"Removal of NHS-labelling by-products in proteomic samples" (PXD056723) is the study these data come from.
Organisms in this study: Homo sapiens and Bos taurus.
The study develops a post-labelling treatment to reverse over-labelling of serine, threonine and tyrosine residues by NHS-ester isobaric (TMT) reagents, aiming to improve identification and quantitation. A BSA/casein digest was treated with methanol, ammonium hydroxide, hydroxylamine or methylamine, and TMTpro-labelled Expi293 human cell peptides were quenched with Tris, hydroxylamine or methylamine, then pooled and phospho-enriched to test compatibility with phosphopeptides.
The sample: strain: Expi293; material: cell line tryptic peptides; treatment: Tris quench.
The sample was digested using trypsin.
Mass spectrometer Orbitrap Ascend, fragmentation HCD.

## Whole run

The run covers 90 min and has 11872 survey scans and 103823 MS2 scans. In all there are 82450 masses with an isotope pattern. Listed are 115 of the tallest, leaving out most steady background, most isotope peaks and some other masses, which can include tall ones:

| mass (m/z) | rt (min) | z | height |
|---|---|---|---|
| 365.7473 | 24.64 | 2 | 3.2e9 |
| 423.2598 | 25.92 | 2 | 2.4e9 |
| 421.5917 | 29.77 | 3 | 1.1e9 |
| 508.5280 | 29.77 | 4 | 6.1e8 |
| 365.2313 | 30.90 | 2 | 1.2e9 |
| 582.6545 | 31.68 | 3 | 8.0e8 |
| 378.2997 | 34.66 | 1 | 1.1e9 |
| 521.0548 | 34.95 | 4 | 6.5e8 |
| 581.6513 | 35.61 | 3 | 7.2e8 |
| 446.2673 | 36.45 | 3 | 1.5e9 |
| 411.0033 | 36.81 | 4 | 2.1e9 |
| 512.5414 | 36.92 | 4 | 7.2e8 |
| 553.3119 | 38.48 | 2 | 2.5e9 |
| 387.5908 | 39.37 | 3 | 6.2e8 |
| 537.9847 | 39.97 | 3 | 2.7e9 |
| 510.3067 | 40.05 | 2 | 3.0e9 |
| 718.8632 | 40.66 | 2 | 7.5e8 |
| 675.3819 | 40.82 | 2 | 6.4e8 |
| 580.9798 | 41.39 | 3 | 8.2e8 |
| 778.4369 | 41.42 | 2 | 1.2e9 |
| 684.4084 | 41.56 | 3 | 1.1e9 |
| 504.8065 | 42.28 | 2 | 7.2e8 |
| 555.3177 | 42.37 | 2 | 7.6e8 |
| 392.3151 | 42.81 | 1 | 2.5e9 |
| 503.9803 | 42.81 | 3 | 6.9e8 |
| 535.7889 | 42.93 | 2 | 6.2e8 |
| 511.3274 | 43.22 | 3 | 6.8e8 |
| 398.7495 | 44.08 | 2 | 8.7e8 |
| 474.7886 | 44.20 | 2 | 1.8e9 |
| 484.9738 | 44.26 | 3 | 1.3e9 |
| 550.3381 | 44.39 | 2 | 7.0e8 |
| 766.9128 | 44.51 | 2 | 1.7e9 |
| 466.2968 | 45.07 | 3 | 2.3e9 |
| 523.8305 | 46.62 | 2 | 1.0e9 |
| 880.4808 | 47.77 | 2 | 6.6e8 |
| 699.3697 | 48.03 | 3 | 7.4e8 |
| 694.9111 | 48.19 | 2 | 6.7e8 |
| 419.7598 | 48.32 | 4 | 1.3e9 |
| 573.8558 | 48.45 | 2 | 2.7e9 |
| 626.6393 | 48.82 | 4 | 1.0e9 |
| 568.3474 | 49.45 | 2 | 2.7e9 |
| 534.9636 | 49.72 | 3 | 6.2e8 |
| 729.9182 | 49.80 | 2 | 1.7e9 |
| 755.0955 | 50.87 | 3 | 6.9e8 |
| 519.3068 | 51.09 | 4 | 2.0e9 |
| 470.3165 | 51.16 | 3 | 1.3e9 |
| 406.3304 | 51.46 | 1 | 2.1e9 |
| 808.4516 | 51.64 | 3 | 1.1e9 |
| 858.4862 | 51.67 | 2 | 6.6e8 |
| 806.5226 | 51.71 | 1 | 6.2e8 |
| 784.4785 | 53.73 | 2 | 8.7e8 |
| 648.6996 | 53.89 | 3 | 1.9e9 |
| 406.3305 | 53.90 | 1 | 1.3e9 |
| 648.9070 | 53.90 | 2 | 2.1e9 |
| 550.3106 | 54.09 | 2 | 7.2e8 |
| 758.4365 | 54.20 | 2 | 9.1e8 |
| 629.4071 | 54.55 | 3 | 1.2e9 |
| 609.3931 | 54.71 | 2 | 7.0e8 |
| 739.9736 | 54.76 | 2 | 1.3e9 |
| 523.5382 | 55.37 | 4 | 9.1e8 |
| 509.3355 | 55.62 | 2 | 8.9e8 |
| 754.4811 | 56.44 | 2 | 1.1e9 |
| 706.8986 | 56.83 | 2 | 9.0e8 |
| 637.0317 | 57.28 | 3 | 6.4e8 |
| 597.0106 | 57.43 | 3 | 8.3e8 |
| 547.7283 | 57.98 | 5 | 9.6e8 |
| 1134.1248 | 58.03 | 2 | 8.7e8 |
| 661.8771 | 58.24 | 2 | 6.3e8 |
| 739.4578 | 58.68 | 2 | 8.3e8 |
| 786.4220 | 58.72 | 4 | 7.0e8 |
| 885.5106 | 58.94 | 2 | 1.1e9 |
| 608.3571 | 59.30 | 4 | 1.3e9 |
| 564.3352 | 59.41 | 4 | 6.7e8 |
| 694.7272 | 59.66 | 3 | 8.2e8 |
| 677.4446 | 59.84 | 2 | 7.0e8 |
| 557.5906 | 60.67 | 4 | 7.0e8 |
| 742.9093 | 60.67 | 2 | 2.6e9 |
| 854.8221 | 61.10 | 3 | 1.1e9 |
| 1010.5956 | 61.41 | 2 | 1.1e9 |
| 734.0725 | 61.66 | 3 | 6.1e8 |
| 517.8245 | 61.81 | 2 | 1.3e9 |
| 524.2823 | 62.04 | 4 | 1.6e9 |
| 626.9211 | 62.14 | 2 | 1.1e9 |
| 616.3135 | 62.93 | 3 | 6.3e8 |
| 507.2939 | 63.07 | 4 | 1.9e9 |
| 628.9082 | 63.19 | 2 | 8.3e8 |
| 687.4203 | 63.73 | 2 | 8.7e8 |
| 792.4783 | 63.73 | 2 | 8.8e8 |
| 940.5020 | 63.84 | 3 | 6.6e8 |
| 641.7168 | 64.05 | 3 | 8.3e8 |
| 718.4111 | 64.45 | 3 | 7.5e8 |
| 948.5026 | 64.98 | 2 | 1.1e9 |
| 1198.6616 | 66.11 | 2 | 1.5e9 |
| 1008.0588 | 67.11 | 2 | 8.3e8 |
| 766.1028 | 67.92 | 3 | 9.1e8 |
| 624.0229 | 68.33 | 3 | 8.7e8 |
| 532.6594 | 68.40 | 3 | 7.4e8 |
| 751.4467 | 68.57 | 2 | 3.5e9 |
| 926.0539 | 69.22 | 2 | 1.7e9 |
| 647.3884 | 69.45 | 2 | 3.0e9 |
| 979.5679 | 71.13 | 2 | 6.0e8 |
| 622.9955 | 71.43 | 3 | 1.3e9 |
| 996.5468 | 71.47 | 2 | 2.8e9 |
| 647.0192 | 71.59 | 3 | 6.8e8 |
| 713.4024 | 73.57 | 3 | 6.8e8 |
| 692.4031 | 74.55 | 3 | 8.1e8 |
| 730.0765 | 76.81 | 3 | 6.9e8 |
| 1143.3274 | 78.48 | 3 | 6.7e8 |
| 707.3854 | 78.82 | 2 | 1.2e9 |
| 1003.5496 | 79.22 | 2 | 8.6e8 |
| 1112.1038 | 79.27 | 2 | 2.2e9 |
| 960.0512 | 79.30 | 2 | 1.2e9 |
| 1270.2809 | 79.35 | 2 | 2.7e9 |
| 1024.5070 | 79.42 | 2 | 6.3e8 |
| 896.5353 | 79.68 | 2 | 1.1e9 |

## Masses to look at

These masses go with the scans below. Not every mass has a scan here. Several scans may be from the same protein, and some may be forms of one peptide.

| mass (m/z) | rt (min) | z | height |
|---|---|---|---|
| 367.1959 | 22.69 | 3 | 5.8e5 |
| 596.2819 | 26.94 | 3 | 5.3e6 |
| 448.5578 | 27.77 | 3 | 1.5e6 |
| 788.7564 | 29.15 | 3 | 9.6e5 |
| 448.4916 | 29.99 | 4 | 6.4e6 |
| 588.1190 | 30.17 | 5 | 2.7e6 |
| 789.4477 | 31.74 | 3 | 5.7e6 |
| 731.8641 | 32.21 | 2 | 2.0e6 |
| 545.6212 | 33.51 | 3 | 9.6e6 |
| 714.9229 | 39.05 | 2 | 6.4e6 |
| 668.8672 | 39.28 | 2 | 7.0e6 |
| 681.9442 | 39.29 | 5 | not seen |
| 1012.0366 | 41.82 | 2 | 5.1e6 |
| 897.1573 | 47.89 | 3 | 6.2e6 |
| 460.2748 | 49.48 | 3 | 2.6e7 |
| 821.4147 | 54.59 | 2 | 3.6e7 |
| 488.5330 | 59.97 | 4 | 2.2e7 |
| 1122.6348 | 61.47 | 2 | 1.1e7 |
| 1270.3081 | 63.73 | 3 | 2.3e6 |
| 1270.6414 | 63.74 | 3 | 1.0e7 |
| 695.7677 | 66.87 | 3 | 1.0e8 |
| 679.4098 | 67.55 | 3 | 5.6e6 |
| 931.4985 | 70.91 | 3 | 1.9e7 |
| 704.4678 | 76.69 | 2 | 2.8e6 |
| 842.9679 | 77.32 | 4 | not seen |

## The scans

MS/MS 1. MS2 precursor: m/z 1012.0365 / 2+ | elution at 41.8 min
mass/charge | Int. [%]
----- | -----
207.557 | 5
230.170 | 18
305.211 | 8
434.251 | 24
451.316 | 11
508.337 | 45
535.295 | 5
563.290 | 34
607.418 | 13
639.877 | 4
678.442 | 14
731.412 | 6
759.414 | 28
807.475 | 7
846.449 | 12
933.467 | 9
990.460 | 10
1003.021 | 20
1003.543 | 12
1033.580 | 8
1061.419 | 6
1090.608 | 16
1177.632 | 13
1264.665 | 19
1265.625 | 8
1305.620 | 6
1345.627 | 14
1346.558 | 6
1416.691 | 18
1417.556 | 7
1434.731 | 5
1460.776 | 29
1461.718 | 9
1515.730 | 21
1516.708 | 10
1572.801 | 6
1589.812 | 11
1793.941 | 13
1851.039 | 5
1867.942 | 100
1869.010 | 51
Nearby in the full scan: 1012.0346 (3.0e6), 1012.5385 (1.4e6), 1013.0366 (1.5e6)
Ions assigned:
451.316 → y1 +K(+304.21)
508.337 → y2 +G
607.418 → y3 +V
678.442 → y4 +A
807.475 → y5 +E
1033.580 → y7 +PE
1090.608 → y8 +G
1177.632 → y9 +S
1264.665 → y10 +S
1460.776 → y12 +PV
1589.812 → y13 +E
434.251 → b1 +(+304.21)-E
563.290 → b2 +E
759.414 → b4 +PV
846.449 → b5 +S
933.467 → b6 +S
1345.627 → b10
1416.691 → b11 +A
1515.730 → b12 +V
1572.801 → b13 +G
535.295 → a2
1003.021 → parent-H2O^2
1003.543 → parent-NH3^2
305.211 → tag ion
ID: (+304.21)-EEPVSSGPEEAVGK(+304.21) - 99%
Protein: Nucleolar protein 56 (NOP56, O00567)

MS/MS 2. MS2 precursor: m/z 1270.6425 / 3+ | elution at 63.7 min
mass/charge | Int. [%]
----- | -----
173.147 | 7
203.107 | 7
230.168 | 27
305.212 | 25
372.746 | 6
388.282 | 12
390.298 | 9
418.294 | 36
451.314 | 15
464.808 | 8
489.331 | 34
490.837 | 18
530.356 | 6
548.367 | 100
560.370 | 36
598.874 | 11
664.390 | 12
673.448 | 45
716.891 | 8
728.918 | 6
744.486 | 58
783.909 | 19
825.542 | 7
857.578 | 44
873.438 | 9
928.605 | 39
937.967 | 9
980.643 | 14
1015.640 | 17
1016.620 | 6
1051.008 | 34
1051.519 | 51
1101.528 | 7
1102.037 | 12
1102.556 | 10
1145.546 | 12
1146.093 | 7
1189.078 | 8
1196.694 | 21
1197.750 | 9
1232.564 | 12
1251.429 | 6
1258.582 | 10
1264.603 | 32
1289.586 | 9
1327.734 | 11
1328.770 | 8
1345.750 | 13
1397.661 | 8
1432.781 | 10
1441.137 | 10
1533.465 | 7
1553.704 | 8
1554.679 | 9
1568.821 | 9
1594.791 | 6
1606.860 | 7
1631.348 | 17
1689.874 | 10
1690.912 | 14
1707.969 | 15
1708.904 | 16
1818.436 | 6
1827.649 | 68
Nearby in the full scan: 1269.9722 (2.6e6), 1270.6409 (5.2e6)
Ions assigned:
451.314 → y1 +K(+304.21)
548.367 → y2 +P
490.837 → y3^2 +K(+304.21)
598.874 → y5^2 +SE
664.390 → y6^2 +M
728.918 → y7^2 +E
873.438 → y9^2 +C(+57.02)E
937.967 → y10^2 +E
1051.008 → y12^2 +PE
1101.528 → y13^2 +T
418.294 → b1 +(+304.21)-L
489.331 → b2 +A
560.370 → b3 +A
673.448 → b4 +L
744.486 → b5 +A
857.578 → b6 +L
928.605 → b7 +A
1015.640 → b8 +S
1345.750 → b11 +SEN
1432.781 → b12 +S
1606.860 → b14 +SS
530.356 → y2-H2O
1568.821 → y8-NH3
1327.734 → b11-H2O
1689.874 → b15-H2O
390.298 → a1
305.212 → tag ion
1102.037 → y13^2+i
ID: (+304.21)-LAALALASSENSSSTPEEC(+57.02)EEMSEK(+304.21)PK(+304.21) selected as M+2 - 99%
Protein: Nucleolar protein 56 (NOP56, O00567)

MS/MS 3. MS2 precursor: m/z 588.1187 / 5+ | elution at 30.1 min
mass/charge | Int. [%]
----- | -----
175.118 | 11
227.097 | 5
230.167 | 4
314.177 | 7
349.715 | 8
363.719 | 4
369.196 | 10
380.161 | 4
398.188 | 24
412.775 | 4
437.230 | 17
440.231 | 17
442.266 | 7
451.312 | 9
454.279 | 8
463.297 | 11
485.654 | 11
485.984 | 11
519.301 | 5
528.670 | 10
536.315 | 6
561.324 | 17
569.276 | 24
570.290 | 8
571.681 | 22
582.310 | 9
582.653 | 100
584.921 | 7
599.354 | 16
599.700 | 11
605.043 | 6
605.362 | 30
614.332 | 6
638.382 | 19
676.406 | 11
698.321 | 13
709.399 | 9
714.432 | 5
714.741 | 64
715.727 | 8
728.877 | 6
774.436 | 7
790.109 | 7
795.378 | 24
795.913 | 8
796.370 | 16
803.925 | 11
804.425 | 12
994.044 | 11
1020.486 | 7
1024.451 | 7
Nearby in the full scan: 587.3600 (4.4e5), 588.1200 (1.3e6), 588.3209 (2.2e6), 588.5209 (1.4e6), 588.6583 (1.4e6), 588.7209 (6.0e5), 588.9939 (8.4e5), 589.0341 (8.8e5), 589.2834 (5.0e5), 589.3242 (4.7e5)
Ions assigned:
175.118 → y1 +R
369.196 → y3 +GH
440.231 → y4 +A
569.276 → y5 +E
698.321 → y6 +E
795.378 → y7 +P
398.188 → y7^2
1024.451 → y9 +ND
412.775 → b2^2 +(+304.21)-K(+304.21)S
463.297 → b3^2 +T
485.654 → b5^3 +PK(+304.21)
528.670 → b6^3 +E
571.681 → b7^3 +E
605.362 → b8^3 +T
638.382 → b9^3 +V
676.406 → b10^3 +N
714.741 → b11^3 +D
790.109 → b13^3 +PE
485.984 → b5^3+i
ID: (+304.21)-K(+304.21)STPK(+304.21)EETVNDPEEAGHR - 99%
Protein: Nucleolar protein 56 (NOP56, O00567)

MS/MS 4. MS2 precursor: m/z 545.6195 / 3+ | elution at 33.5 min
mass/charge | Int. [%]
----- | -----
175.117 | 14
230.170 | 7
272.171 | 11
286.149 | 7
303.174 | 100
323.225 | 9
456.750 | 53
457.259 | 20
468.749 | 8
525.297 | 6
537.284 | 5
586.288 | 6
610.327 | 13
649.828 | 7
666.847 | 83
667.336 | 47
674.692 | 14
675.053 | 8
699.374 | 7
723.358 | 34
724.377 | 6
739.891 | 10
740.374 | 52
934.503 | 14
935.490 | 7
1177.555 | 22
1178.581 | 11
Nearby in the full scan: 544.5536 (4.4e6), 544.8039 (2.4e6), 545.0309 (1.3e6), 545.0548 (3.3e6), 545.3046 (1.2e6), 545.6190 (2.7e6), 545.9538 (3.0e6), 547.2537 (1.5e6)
Ions assigned:
175.117 → y1 +R
303.174 → y2 +Q
586.288 → y5 +PAD
699.374 → y6 +L
456.750 → y8^2 +GR
723.358 → b4
468.749 → b6^2 +GR
666.847 → b10^2
286.149 → y2-NH3
ID: (+304.21)-MTADGRLPADQR - 90%
Protein: Mitochondrial 2-oxoglutarate/malate carrier protein (SLC25A11, Q02978)

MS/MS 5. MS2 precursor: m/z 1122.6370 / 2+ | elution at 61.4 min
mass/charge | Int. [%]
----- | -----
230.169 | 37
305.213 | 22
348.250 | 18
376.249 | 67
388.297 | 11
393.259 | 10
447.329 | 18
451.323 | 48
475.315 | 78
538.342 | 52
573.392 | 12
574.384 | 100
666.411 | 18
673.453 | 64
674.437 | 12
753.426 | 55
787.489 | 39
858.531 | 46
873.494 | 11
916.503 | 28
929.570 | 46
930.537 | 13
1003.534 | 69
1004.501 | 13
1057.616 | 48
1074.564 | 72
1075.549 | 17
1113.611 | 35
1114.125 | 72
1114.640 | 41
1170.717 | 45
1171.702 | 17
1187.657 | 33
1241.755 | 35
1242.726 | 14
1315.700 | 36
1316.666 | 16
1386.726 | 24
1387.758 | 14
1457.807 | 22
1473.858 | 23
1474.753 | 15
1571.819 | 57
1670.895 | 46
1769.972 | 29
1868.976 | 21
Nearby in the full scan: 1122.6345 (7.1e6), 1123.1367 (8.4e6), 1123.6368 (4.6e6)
Ions assigned:
451.323 → y1 +K(+304.21)
538.342 → y2 +S
666.411 → y3 +Q
753.426 → y4 +S
916.503 → y5 +Y
1003.534 → y6 +S
1074.564 → y7 +A
1187.657 → y8 +L
1315.700 → y9 +Q
1386.726 → y10 +A
1457.807 → y11 +A
1571.819 → y12 +N
1670.895 → y13 +V
1769.972 → y14 +V
376.249 → b1 +(+304.21)-A
475.315 → b2 +V
574.384 → b3 +V
673.453 → b4 +V
787.489 → b5 +N
858.531 → b6 +A
929.570 → b7 +A
1057.616 → b8 +Q
1170.717 → b9 +L
1241.755 → b10 +A
1473.858 → b12-H2O
348.250 → a1
447.329 → a2
1114.125 → parent-NH3^2
305.213 → tag ion
ID: (+304.21)-AVVVNAAQLASYSQSK(+304.21) - 99%
Protein: Mitochondrial 2-oxoglutarate/malate carrier protein (SLC25A11, Q02978)

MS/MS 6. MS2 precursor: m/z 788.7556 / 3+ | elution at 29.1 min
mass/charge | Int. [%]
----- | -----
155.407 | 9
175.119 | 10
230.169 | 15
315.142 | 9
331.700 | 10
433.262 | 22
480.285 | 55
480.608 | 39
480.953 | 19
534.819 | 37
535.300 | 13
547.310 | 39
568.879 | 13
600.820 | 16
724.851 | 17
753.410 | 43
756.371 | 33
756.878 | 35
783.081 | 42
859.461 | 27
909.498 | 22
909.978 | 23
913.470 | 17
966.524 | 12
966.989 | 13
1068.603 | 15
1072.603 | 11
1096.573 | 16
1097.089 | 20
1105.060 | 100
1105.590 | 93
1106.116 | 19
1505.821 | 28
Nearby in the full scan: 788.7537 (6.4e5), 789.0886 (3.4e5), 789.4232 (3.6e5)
Ions assigned:
175.119 → y1 +R
534.819 → y7^2
1505.821 → y11
753.410 → y11^2
909.498 → y14^2 +PQS
966.524 → y15^2 +N
547.310 → b2 +(+304.21)-QN
859.461 → b5 +PQS
783.081 → parent-NH3^3
ID: (+304.21)-QNPQSPPQDSSVTSK(+304.21)R - 90%
Protein: Protein deacetylase HDAC6 (HDAC6, Q9UBN7)

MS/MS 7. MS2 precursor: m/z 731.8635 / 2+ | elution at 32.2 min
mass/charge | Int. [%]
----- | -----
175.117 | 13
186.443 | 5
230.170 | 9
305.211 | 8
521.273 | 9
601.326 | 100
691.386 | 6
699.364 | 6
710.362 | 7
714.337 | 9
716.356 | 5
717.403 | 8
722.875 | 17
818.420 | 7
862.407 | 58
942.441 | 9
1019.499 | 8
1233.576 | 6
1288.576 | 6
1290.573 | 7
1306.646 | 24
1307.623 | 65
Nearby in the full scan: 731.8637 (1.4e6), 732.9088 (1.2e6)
Ions assigned:
175.117 → y1 +R
601.326 → y5
716.356 → y6 +D
942.441 → y8 +PE
862.407 → b5
722.875 → parent-H2O^2
305.211 → tag ion
ID: (+304.21)-SEPEDPVTER - 90%
Protein: Chitobiosyldiphosphodolichol beta-mannosyltransferase (ALG1, Q9BT22)

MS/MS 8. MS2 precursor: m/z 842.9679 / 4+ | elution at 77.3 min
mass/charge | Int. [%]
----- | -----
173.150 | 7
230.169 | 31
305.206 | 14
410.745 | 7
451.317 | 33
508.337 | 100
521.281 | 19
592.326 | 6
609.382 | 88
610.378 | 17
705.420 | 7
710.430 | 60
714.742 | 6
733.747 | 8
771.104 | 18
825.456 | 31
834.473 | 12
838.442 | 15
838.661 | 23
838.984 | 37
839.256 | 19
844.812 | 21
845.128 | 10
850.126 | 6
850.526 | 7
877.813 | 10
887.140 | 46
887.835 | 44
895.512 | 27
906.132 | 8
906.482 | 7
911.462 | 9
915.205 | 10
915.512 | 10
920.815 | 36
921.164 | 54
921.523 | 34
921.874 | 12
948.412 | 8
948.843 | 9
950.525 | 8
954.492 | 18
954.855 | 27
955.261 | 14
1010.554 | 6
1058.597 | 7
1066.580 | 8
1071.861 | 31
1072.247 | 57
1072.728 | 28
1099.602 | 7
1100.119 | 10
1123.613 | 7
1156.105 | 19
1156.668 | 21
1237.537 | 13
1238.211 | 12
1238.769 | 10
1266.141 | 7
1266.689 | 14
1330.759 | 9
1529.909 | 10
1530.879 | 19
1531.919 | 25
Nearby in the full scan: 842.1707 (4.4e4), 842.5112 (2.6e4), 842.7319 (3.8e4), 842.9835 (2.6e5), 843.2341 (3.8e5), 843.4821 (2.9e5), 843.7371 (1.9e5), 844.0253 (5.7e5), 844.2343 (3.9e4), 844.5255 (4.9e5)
Ions assigned:
451.317 → y1 +K(+304.21)
508.337 → y2 +G
609.382 → y3 +T
710.430 → y4 +T
895.512 → y6 +GQ
521.281 → b2 +(+304.21)-TD
592.326 → b3 +A
705.420 → b4 +I
1099.602 → b14^2
771.104 → b15^3 +L
825.456 → b16^3 +Y
887.140 → b18^3 +GQ
920.815 → b19^3 +T
410.745 → y5-H2O^2
ID: (+304.21)-TDAISEEK(+304.21)LREIFGLYGQTTGK(+304.21) - 90%
Protein: Small COPII coat GTPase SAR1A (SAR1A, Q9NR31)

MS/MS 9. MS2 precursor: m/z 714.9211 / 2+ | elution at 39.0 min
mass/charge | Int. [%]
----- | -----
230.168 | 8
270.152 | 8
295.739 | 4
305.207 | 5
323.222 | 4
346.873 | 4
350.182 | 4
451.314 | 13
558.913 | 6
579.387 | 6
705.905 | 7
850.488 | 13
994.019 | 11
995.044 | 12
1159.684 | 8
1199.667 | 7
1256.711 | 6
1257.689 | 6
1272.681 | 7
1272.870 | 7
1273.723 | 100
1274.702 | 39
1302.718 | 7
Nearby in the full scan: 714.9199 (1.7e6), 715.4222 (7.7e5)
Ions assigned:
451.314 → y1 +K(+304.21)
850.488 → y5
1159.684 → y8 +PLV
270.152 → b2 +(+42.01)-AR
350.182 → b3-NH3
705.905 → parent-H2O^2
ID: (+42.01)-ARPLVPSSQK(+304.21) - 90%
Protein: Ubiquitin-conjugating enzyme E2 R1 (CDC34, P49427)

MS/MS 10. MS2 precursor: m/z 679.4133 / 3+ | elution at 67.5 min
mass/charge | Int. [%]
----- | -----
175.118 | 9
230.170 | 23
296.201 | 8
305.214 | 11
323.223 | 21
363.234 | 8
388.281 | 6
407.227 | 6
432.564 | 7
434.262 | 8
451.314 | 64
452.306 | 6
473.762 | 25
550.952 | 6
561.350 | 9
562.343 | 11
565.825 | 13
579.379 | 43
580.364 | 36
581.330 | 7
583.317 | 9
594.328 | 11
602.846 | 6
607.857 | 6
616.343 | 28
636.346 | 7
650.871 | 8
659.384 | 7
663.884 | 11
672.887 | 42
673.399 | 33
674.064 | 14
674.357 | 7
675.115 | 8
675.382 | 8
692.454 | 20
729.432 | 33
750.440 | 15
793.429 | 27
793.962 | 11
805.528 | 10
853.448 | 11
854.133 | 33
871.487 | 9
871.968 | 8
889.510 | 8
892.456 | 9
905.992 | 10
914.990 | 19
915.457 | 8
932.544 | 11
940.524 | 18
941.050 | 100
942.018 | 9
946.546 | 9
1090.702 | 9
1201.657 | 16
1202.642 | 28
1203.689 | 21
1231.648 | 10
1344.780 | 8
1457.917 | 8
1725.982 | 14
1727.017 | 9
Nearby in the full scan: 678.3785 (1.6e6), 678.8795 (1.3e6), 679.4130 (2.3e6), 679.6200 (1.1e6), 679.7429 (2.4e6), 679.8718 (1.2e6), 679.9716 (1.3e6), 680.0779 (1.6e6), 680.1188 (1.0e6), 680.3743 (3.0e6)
Ions assigned:
451.314 → y1 +K(+304.21)
579.379 → y2 +Q
692.454 → y3 +I
805.528 → y4 +L
1090.702 → y7 +LAT
473.762 → b5^2
565.825 → b7^2 +LA
616.343 → b8^2 +T
1344.780 → b9 +L
672.887 → b9^2
729.432 → b10^2 +I
562.343 → y2-NH3
659.384 → y9-NH3^2
793.962 → y11-NH3^2
663.884 → b9-H2O^2
673.399 → parent-H2O^3
305.214 → tag ion
ID: (+304.21)-QRLEDLATLIQK(+304.21) - 99%
Protein: Unconventional myosin-Ib (MYO1B, O43795)

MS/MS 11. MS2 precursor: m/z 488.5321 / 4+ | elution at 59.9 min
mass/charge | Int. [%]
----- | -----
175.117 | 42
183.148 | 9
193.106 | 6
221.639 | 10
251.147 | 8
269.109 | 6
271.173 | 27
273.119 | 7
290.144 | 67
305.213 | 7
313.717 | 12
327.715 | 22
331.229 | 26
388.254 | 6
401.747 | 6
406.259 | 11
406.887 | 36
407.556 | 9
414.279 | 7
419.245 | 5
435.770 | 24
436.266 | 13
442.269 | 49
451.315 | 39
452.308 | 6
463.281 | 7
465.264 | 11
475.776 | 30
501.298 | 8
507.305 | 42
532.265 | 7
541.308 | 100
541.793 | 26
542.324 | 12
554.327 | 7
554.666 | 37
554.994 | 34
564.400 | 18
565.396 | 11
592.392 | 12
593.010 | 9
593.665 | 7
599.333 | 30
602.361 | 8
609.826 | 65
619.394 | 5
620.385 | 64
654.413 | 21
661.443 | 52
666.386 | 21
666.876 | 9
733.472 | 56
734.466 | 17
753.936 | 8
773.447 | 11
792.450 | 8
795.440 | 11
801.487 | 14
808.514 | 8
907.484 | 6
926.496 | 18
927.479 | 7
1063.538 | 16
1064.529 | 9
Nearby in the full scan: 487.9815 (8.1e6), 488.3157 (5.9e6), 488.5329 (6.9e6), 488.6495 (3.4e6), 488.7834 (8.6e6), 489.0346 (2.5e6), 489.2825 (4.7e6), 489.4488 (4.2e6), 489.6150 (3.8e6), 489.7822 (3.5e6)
Ions assigned:
175.117 → y1 +R
290.144 → y2 +D
419.245 → y4^2 +K(+304.21)D
475.776 → y5^2 +L
541.308 → y6^2 +M
609.826 → y7^2 +H
406.887 → y7^3
666.386 → y8^2 +L
773.447 → y10^2 +TL
406.259 → b1 +(+304.21)-T
507.305 → b2 +T
620.385 → b3 +L
733.472 → b4 +L
435.770 → b5^2 +H
501.298 → b6^2 +M
554.666 → b9^3 +LK(+304.21)D
593.010 → b10^3 +D
273.119 → y2-NH3
592.392 → a3
251.147 → internal LH
305.213 → tag ion
ID: (+304.21)-TTLLHMLK(+304.21)DDR - 99%
Protein: Small COPII coat GTPase SAR1A (SAR1A, Q9NR31) (or a close relative)

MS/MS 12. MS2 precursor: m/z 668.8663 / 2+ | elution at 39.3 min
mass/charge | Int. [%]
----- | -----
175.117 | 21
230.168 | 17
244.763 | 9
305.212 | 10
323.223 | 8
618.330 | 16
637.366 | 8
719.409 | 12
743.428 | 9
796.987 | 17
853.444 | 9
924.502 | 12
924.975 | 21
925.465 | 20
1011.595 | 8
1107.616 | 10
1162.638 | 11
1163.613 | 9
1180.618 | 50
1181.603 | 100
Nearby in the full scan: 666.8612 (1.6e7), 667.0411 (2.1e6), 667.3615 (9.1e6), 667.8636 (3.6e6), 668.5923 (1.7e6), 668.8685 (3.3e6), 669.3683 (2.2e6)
Ions assigned: -
ID: unassigned

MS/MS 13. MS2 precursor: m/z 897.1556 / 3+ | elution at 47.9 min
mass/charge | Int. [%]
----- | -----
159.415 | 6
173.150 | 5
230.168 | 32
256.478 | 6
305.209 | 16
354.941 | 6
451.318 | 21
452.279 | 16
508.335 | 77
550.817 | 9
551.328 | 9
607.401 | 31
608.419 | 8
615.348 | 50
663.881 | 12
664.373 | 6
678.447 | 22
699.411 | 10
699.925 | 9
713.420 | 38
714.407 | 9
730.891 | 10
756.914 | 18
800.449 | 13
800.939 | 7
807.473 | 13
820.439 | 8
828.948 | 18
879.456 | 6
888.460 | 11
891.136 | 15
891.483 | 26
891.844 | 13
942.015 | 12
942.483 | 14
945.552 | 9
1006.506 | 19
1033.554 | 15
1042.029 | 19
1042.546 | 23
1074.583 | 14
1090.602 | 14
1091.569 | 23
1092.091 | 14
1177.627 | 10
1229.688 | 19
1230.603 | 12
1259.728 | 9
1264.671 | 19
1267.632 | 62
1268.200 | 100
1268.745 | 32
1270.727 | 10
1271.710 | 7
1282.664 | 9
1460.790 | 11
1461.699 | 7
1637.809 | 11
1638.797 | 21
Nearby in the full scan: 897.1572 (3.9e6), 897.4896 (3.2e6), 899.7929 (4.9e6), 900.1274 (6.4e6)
Against scan 1, this peptide measures about 666.39 Da heavier. The peaks in common include that scan's y1, y2, y4, y5, y8, y9, y10 and y12. Moved by the same mass: that scan's b2 to 1229.688 (b5 here).
Ions assigned:
451.318 → y1 +K(+304.21)
508.335 → y2 +G
607.401 → y3 +V
678.447 → y4 +A
807.473 → y5 +E
1090.602 → y8 +GPE
1177.627 → y9 +S
1264.671 → y10 +S
1460.790 → y12 +PV
730.891 → y12^2
452.279 → b1 +(+304.21)-F
1229.688 → b5
615.348 → b5^2
663.881 → b6^2 +P
713.420 → b7^2 +V
756.914 → b8^2 +S
800.449 → b9^2 +S
828.948 → b10^2 +G
942.015 → b12^2 +PE
1006.506 → b13^2 +E
1042.029 → b14^2 +A
1091.569 → b15^2 +V
820.439 → b10-NH3^2
891.483 → parent-NH3^3
ID: (+304.21)-FSK(+304.21)EEPVSSGPEEAVGK(+304.21) - 99%
Protein: Nucleolar protein 56 (NOP56, O00567)

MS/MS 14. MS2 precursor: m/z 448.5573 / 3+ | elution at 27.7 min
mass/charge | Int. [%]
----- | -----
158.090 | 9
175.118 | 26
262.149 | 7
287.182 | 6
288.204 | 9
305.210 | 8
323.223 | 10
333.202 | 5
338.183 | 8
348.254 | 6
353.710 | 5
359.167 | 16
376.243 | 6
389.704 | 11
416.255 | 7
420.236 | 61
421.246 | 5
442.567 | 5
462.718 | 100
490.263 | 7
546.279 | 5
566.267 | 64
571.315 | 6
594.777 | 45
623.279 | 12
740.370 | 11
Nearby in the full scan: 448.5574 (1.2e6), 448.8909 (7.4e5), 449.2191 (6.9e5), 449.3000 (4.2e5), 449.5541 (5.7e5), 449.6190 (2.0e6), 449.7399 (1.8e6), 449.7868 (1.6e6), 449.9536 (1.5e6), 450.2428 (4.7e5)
Ions assigned:
175.118 → y1 +R
338.183 → y2 +Y
566.267 → y4 +PM
462.718 → y7^2 +SRD
420.236 → b1 +(+304.21)-D
389.704 → b4^2 +SRD
158.090 → y1-NH3
359.167 → internal SRD
305.210 → tag ion
ID: (+304.21)-DSRDPMYR - 70%
Protein: Nuclear receptor coactivator 5 (NCOA5, Q9HCD5), if the peptide is right

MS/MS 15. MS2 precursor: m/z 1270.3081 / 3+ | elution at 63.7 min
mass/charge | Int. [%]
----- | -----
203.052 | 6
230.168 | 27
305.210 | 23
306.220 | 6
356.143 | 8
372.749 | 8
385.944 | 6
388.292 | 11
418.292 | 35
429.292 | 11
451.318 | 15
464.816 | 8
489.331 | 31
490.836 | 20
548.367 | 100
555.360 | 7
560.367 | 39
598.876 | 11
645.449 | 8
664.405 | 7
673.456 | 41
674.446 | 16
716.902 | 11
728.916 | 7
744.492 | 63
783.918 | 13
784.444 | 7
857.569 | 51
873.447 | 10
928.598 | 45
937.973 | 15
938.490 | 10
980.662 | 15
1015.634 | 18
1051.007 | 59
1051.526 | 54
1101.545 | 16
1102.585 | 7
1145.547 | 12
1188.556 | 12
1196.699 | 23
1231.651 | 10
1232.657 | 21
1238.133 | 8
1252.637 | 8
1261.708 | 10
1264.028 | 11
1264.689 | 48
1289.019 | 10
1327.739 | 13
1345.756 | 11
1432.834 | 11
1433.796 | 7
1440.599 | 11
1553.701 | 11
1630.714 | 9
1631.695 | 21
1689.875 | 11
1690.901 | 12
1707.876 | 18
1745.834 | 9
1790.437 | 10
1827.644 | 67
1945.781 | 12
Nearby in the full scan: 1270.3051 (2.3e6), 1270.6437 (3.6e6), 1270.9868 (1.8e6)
Ions assigned:
451.318 → y1 +K(+304.21)
548.367 → y2 +P
980.662 → y3 +K(+304.21)
490.836 → y3^2
555.360 → y4^2 +E
598.876 → y5^2 +S
664.405 → y6^2 +M
728.916 → y7^2 +E
873.447 → y9^2 +C(+57.02)E
937.973 → y10^2 +E
1051.007 → y12^2 +PE
1101.545 → y13^2 +T
1188.556 → y15^2 +SS
418.292 → b1 +(+304.21)-L
489.331 → b2 +A
560.367 → b3 +A
673.456 → b4 +L
744.492 → b5 +A
857.569 → b6 +L
928.598 → b7 +A
1015.634 → b8 +S
1345.756 → b11 +SEN
1707.876 → b15
784.444 → y8-H2O^2
1327.739 → b11-H2O
1689.875 → b15-H2O
1690.901 → b15-NH3
356.143 → internal PEE
305.210 → tag ion
ID: (+304.21)-LAALALASSENSSSTPEEC(+57.02)EEMSEK(+304.21)PK(+304.21) selected as M+1 - 99%
Protein: Nucleolar protein 56 (NOP56, O00567)

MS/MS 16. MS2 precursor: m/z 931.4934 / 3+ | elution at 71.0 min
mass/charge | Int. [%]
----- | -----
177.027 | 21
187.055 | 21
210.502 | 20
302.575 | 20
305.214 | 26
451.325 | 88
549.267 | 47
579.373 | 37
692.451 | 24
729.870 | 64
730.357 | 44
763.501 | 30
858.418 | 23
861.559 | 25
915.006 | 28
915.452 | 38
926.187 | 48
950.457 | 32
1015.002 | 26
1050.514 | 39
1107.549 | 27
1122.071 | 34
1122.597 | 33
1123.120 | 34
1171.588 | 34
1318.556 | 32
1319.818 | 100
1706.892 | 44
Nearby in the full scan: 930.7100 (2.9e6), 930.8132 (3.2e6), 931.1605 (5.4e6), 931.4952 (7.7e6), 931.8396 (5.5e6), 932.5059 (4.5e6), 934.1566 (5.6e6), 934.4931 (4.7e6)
Ions assigned:
451.325 → y1 +K(+304.21)
579.373 → y2 +Q
692.451 → y3 +L
763.501 → y4 +A
729.870 → b10^2
858.418 → b12^2 +QE
1015.002 → b15^2 +LAE
1050.514 → b16^2 +A
305.214 → tag ion
ID: (+304.21)-EDVRPEEIADQELAEALQK(+304.21) selected as M+1 - 85%
Protein: Protein DDI1 homolog 2 (DDI2, Q5TDH0)

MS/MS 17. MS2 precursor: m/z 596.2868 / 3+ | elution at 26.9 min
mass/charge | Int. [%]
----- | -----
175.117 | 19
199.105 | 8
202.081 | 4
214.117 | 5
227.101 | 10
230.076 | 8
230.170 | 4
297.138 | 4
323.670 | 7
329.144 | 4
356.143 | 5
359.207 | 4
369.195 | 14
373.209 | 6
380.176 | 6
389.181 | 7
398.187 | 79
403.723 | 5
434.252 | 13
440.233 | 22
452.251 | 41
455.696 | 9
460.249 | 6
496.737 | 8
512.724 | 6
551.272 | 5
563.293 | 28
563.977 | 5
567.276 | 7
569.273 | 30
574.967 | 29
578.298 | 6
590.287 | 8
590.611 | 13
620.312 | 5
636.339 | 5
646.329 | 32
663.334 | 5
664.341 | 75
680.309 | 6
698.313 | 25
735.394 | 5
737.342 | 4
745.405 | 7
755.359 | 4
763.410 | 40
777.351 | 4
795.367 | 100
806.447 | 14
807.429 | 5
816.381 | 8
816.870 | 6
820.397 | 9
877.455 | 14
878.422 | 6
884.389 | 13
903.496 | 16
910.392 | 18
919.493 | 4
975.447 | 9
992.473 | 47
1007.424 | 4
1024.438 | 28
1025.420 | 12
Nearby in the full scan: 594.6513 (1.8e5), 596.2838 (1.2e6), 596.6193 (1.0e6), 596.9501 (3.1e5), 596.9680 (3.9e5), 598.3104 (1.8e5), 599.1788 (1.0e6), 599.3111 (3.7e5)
Against scan 3, the neutral mass is about 1149.72 Da lighter. Shared peaks include that scan's y1, y3, y4, y5, y6, y7, y7^2 and y9.
Ions assigned:
175.117 → y1 +R
369.195 → y3 +GH
440.233 → y4 +A
569.273 → y5 +E
698.313 → y6 +E
795.367 → y7 +P
398.187 → y7^2
910.392 → y8 +D
455.696 → y8^2
1024.438 → y9 +N
512.724 → y9^2
434.252 → b1 +(+304.21)-E
563.293 → b2 +E
664.341 → b3 +T
763.410 → b4 +V
877.455 → b5 +N
992.473 → b6 +D
680.309 → y6-H2O
777.351 → y7-H2O
389.181 → y7-H2O^2
646.329 → b3-H2O
745.405 → b4-H2O
975.447 → b6-NH3
636.339 → a3
590.287 → parent-H2O^3
590.611 → parent-NH3^3
199.105 → internal PE-CO
202.081 → internal ND-CO
214.117 → internal VN
227.101 → internal PE
230.076 → internal ND
329.144 → internal VND
356.143 → internal PEE
ID: (+304.21)-EETVNDPEEAGHR - 99%
Protein: Nucleolar protein 56 (NOP56, O00567)

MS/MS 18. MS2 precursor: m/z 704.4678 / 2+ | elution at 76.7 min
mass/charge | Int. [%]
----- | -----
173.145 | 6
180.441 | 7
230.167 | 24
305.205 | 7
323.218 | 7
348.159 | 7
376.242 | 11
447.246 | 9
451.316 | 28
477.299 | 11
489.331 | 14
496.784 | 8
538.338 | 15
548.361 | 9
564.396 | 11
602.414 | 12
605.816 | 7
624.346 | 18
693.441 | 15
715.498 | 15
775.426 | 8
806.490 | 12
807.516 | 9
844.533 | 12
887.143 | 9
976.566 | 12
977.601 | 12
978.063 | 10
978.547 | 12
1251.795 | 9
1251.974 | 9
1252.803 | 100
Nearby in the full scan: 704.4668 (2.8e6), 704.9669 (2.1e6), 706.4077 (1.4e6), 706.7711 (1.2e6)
Ions assigned:
451.316 → y1 +K(+304.21)
564.396 → y2 +L
693.441 → y3 +E
489.331 → b2 +(+304.21)-AL
602.414 → b3 +L
715.498 → b4 +L
844.533 → b5 +E
ID: (+304.21)-ALLLELK(+304.21) - 98%
Protein: Ubiquitin-conjugating enzyme E2 R1 (CDC34, P49427)

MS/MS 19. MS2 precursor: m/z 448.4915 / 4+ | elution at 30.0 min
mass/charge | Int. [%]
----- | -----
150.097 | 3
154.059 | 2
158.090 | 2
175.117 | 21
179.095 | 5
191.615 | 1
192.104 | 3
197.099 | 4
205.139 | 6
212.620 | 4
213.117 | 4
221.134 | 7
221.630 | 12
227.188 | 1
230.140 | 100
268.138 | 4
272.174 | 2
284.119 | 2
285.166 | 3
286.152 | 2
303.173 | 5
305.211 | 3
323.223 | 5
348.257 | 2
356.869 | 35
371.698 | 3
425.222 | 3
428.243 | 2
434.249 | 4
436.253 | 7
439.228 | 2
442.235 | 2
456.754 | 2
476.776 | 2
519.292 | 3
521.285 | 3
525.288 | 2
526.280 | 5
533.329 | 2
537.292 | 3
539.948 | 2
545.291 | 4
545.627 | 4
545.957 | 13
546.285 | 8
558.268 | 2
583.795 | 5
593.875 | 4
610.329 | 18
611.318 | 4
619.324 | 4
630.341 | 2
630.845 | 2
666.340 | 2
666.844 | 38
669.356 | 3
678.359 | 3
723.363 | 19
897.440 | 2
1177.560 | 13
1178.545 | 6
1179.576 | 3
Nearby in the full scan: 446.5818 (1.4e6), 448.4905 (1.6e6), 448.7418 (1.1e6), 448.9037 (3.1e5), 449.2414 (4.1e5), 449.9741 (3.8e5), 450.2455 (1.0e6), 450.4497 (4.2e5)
Relative to scan 4, the neutral mass is about 156.10 Da heavier. The peaks in common include scan 4's b4, b10^2 and y1.
Ions assigned:
175.117 → y1 +R
230.140 → y3^2 +QR
192.104 → y4^3 +D
371.698 → y6^2 +PA
428.243 → y7^2 +L
356.869 → y9^3 +GR
678.359 → y12^2 +TAD
436.253 → b1 +(+304.21)-M
537.292 → b2 +T
723.363 → b4 +AD
525.288 → b7^2 +GRL
666.844 → b10^2 +PAD
158.090 → y1-NH3
221.630 → y3-NH3^2
526.280 → y9-NH3^2
583.795 → y10-NH3^2
619.324 → y11-NH3^2
669.356 → y12-H2O^2
519.292 → b2-H2O
285.166 → internal QR
442.235 → internal DGRL
305.211 → tag ion
ID: (+304.21)-MTADGRLPADQRR - 99%
Protein: Mitochondrial 2-oxoglutarate/malate carrier protein (SLC25A11, Q02978)

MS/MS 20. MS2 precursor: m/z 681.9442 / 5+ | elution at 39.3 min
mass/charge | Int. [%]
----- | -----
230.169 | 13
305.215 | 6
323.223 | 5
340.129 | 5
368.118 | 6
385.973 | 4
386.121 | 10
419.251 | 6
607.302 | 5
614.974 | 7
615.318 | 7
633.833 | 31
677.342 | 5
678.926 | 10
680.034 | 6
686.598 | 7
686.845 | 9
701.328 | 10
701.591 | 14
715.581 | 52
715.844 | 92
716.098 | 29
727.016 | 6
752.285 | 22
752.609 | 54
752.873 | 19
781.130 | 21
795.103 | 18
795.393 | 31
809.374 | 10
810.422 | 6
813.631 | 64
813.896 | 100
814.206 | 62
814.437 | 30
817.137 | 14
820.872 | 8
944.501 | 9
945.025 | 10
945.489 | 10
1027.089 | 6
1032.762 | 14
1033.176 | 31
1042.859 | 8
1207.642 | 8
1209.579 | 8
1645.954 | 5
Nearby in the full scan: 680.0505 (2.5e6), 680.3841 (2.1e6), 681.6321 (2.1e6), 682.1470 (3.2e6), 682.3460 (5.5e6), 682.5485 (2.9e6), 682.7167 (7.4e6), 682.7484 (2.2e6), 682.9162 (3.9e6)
Ions assigned: -
ID: no peptide assigned

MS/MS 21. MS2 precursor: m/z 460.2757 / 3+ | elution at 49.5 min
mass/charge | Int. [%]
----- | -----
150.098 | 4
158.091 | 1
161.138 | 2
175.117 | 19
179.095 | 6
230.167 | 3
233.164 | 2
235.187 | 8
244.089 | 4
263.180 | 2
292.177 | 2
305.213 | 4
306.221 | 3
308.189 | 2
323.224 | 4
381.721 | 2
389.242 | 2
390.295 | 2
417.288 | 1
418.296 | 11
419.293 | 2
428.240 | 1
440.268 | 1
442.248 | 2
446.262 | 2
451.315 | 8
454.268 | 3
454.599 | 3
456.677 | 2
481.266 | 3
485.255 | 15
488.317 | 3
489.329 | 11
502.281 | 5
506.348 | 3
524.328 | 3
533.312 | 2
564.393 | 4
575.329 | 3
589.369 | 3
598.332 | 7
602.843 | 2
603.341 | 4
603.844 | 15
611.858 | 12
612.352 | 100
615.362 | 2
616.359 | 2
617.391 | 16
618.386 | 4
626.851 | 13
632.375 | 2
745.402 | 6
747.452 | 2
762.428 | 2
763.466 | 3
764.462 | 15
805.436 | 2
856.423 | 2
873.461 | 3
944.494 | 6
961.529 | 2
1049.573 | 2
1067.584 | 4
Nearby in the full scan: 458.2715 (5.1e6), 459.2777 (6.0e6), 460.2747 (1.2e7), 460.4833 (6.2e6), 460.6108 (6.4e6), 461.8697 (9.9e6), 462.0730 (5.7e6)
Ions assigned:
175.117 → y1 +R
502.281 → y4 +GNR
615.362 → y5 +I
308.189 → y5^2
762.428 → y6 +F
381.721 → y6^2
961.529 → y8 +AQ
481.266 → y8^2
418.296 → b1 +(+304.21)-L
489.329 → b2 +A
617.391 → b3 +Q
764.462 → b4 +F
158.091 → y1-NH3
428.240 → y3-NH3
485.255 → y4-NH3
598.332 → y5-NH3
745.402 → y6-NH3
873.461 → y7-NH3
944.494 → y8-NH3
390.295 → a1
454.268 → parent-H2O^3
454.599 → parent-NH3^3
305.213 → tag ion
ID: (+304.21)-LAQFIGNRR - 99%
Protein: Nucleolar protein 56 (NOP56, O00567)

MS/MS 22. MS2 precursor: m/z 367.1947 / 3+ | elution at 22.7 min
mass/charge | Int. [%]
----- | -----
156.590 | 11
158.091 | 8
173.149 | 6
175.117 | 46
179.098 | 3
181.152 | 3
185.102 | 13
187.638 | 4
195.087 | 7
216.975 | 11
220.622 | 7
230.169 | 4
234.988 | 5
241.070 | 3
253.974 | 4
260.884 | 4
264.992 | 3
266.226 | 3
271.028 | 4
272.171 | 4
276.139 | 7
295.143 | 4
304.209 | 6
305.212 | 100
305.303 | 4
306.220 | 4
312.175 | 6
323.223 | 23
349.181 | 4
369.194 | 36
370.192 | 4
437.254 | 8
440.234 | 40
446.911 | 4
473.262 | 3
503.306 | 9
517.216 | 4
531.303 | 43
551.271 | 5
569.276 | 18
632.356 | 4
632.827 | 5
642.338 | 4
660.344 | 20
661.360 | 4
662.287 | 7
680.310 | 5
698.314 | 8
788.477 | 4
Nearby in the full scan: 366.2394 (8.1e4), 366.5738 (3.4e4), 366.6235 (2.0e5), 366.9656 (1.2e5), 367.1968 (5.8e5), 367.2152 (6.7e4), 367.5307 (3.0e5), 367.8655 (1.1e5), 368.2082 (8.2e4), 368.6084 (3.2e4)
Against scan 17, the neutral mass is about 687.28 Da lighter. Shared peaks include that scan's y1, y3, y4, y5 and y6.
Ions assigned:
175.117 → y1 +R
312.175 → y2 +H
156.590 → y2^2
369.194 → y3 +G
185.102 → y3^2
440.234 → y4 +A
220.622 → y4^2
569.276 → y5 +E
698.314 → y6 +E
531.303 → b2 +(+304.21)-PE
660.344 → b3 +E
158.091 → y1-NH3
276.139 → y5-H2O^2
680.310 → y6-H2O
642.338 → b3-H2O
503.306 → a2
632.356 → a3
195.087 → internal GH
305.212 → tag ion
ID: (+304.21)-PEEAGHR - 99%
Protein: Nucleolar protein 56 (NOP56, O00567)

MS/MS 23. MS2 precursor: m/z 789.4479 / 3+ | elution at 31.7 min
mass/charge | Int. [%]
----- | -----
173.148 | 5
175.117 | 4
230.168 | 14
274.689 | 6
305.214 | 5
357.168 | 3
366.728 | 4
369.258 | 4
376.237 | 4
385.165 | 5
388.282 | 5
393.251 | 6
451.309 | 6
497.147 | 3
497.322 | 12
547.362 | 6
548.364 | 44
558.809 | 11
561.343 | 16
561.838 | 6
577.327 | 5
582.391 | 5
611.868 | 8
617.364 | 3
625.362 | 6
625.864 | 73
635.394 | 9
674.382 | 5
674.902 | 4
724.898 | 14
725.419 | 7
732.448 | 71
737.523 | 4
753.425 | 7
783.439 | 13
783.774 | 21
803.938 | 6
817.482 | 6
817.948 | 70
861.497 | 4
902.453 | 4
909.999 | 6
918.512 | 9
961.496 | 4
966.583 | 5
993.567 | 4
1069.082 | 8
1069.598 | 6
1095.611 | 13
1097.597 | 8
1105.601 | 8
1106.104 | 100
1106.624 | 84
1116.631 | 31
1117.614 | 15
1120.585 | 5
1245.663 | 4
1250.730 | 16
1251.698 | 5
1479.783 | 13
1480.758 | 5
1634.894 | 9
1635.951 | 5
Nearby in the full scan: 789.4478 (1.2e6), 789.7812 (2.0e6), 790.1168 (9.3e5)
Ions assigned:
451.309 → y1 +K(+304.21)
548.364 → y2 +P
274.689 → y2^2
635.394 → y3 +S
732.448 → y4 +P
366.728 → y4^2
861.497 → y5 +E
918.512 → y6 +G
1116.631 → y8 +PT
558.809 → y8^2
1245.663 → y9 +E
737.523 → b1 +(+304.21)-K(+304.21)
369.258 → b1^2
497.322 → b3^2 +QQ
561.343 → b4^2 +Q
1250.730 → b5 +E
625.864 → b5^2
674.382 → b6^2 +P
753.425 → b8^2 +TG
1634.894 → b9 +E
817.948 → b9^2
909.999 → b11^2 +PS
617.364 → b5-NH3^2
783.439 → parent-H2O^3
783.774 → parent-NH3^3
305.214 → tag ion
ID: (+304.21)-K(+304.21)QQQEPTGEPSPK(+304.21) - 99%
Protein: High mobility group protein HMGI-C (HMGA2, P52926)

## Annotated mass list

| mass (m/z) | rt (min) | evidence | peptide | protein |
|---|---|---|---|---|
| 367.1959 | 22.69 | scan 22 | (+304.21)-PEEAGHR | NOP56 |
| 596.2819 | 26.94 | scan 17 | (+304.21)-EETVNDPEEAGHR | NOP56 |
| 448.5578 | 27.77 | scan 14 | (+304.21)-DSRDPMYR (uncertain) | NCOA5, if the peptide is right |
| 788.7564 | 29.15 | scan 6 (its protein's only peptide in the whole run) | (+304.21)-QNPQSPPQDSSVTSK(+304.21)R | HDAC6 (rests on one peptide) |
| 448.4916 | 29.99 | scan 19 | (+304.21)-MTADGRLPADQRR | SLC25A11 |
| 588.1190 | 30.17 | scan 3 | (+304.21)-K(+304.21)STPK(+304.21)EETVNDPEEAGHR | NOP56 |
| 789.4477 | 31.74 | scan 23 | (+304.21)-K(+304.21)QQQEPTGEPSPK(+304.21) | HMGA2 |
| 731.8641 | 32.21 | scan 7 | (+304.21)-SEPEDPVTER | ALG1 |
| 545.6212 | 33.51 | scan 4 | (+304.21)-MTADGRLPADQR | SLC25A11 |
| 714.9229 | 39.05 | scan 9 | (+42.01)-ARPLVPSSQK(+304.21) | CDC34 |
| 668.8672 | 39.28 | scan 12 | unknown | - |
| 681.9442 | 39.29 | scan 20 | unknown | - |
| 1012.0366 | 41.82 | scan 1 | (+304.21)-EEPVSSGPEEAVGK(+304.21) | NOP56 |
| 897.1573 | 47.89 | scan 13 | (+304.21)-FSK(+304.21)EEPVSSGPEEAVGK(+304.21) | NOP56 |
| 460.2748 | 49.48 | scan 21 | (+304.21)-LAQFIGNRR | NOP56 |
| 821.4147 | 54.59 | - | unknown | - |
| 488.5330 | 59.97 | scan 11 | (+304.21)-TTLLHMLK(+304.21)DDR | SAR1A (or a close relative) |
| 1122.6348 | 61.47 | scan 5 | (+304.21)-AVVVNAAQLASYSQSK(+304.21) | SLC25A11 |
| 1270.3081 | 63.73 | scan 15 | (+304.21)-LAALALASSENSSSTPEEC(+57.02)EEMSEK(+304.21)PK(+304.21) selected as M+1 | NOP56 |
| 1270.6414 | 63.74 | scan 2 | (+304.21)-LAALALASSENSSSTPEEC(+57.02)EEMSEK(+304.21)PK(+304.21) selected as M+2 | NOP56 |
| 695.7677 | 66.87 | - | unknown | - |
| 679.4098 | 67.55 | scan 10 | (+304.21)-QRLEDLATLIQK(+304.21) | MYO1B |
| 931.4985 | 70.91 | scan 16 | (+304.21)-EDVRPEEIADQELAEALQK(+304.21) selected as M+1 | DDI2 |
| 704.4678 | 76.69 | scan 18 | (+304.21)-ALLLELK(+304.21) | CDC34 |
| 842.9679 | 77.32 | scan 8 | (+304.21)-TDAISEEK(+304.21)LREIFGLYGQTTGK(+304.21) | SAR1A |

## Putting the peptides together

- Scans 1, 2, 3, 13, 15, 17, 21 and 22: 7 peptides of Nucleolar protein 56 (NOP56, O00567). These scans cover residues 213-221, 454-480, 536-553 and 562-578 of its 594 residues.
- Scans 4, 5 and 19: 3 peptides of Mitochondrial 2-oxoglutarate/malate carrier protein (SLC25A11, Q02978). These scans cover residues 147-159 and 191-206 of its 314 residues.
- Scans 8 and 11: 2 peptides of Small COPII coat GTPase SAR1A (SAR1A, Q9NR31). These scans cover residues 39-49 and 139-160 of its 198 residues. 1 of the peptides could also come from a close relative.
- Scans 9 and 18: 2 peptides of Ubiquitin-conjugating enzyme E2 R1 (CDC34, P49427). These scans cover residues 2-18 of its 236 residues.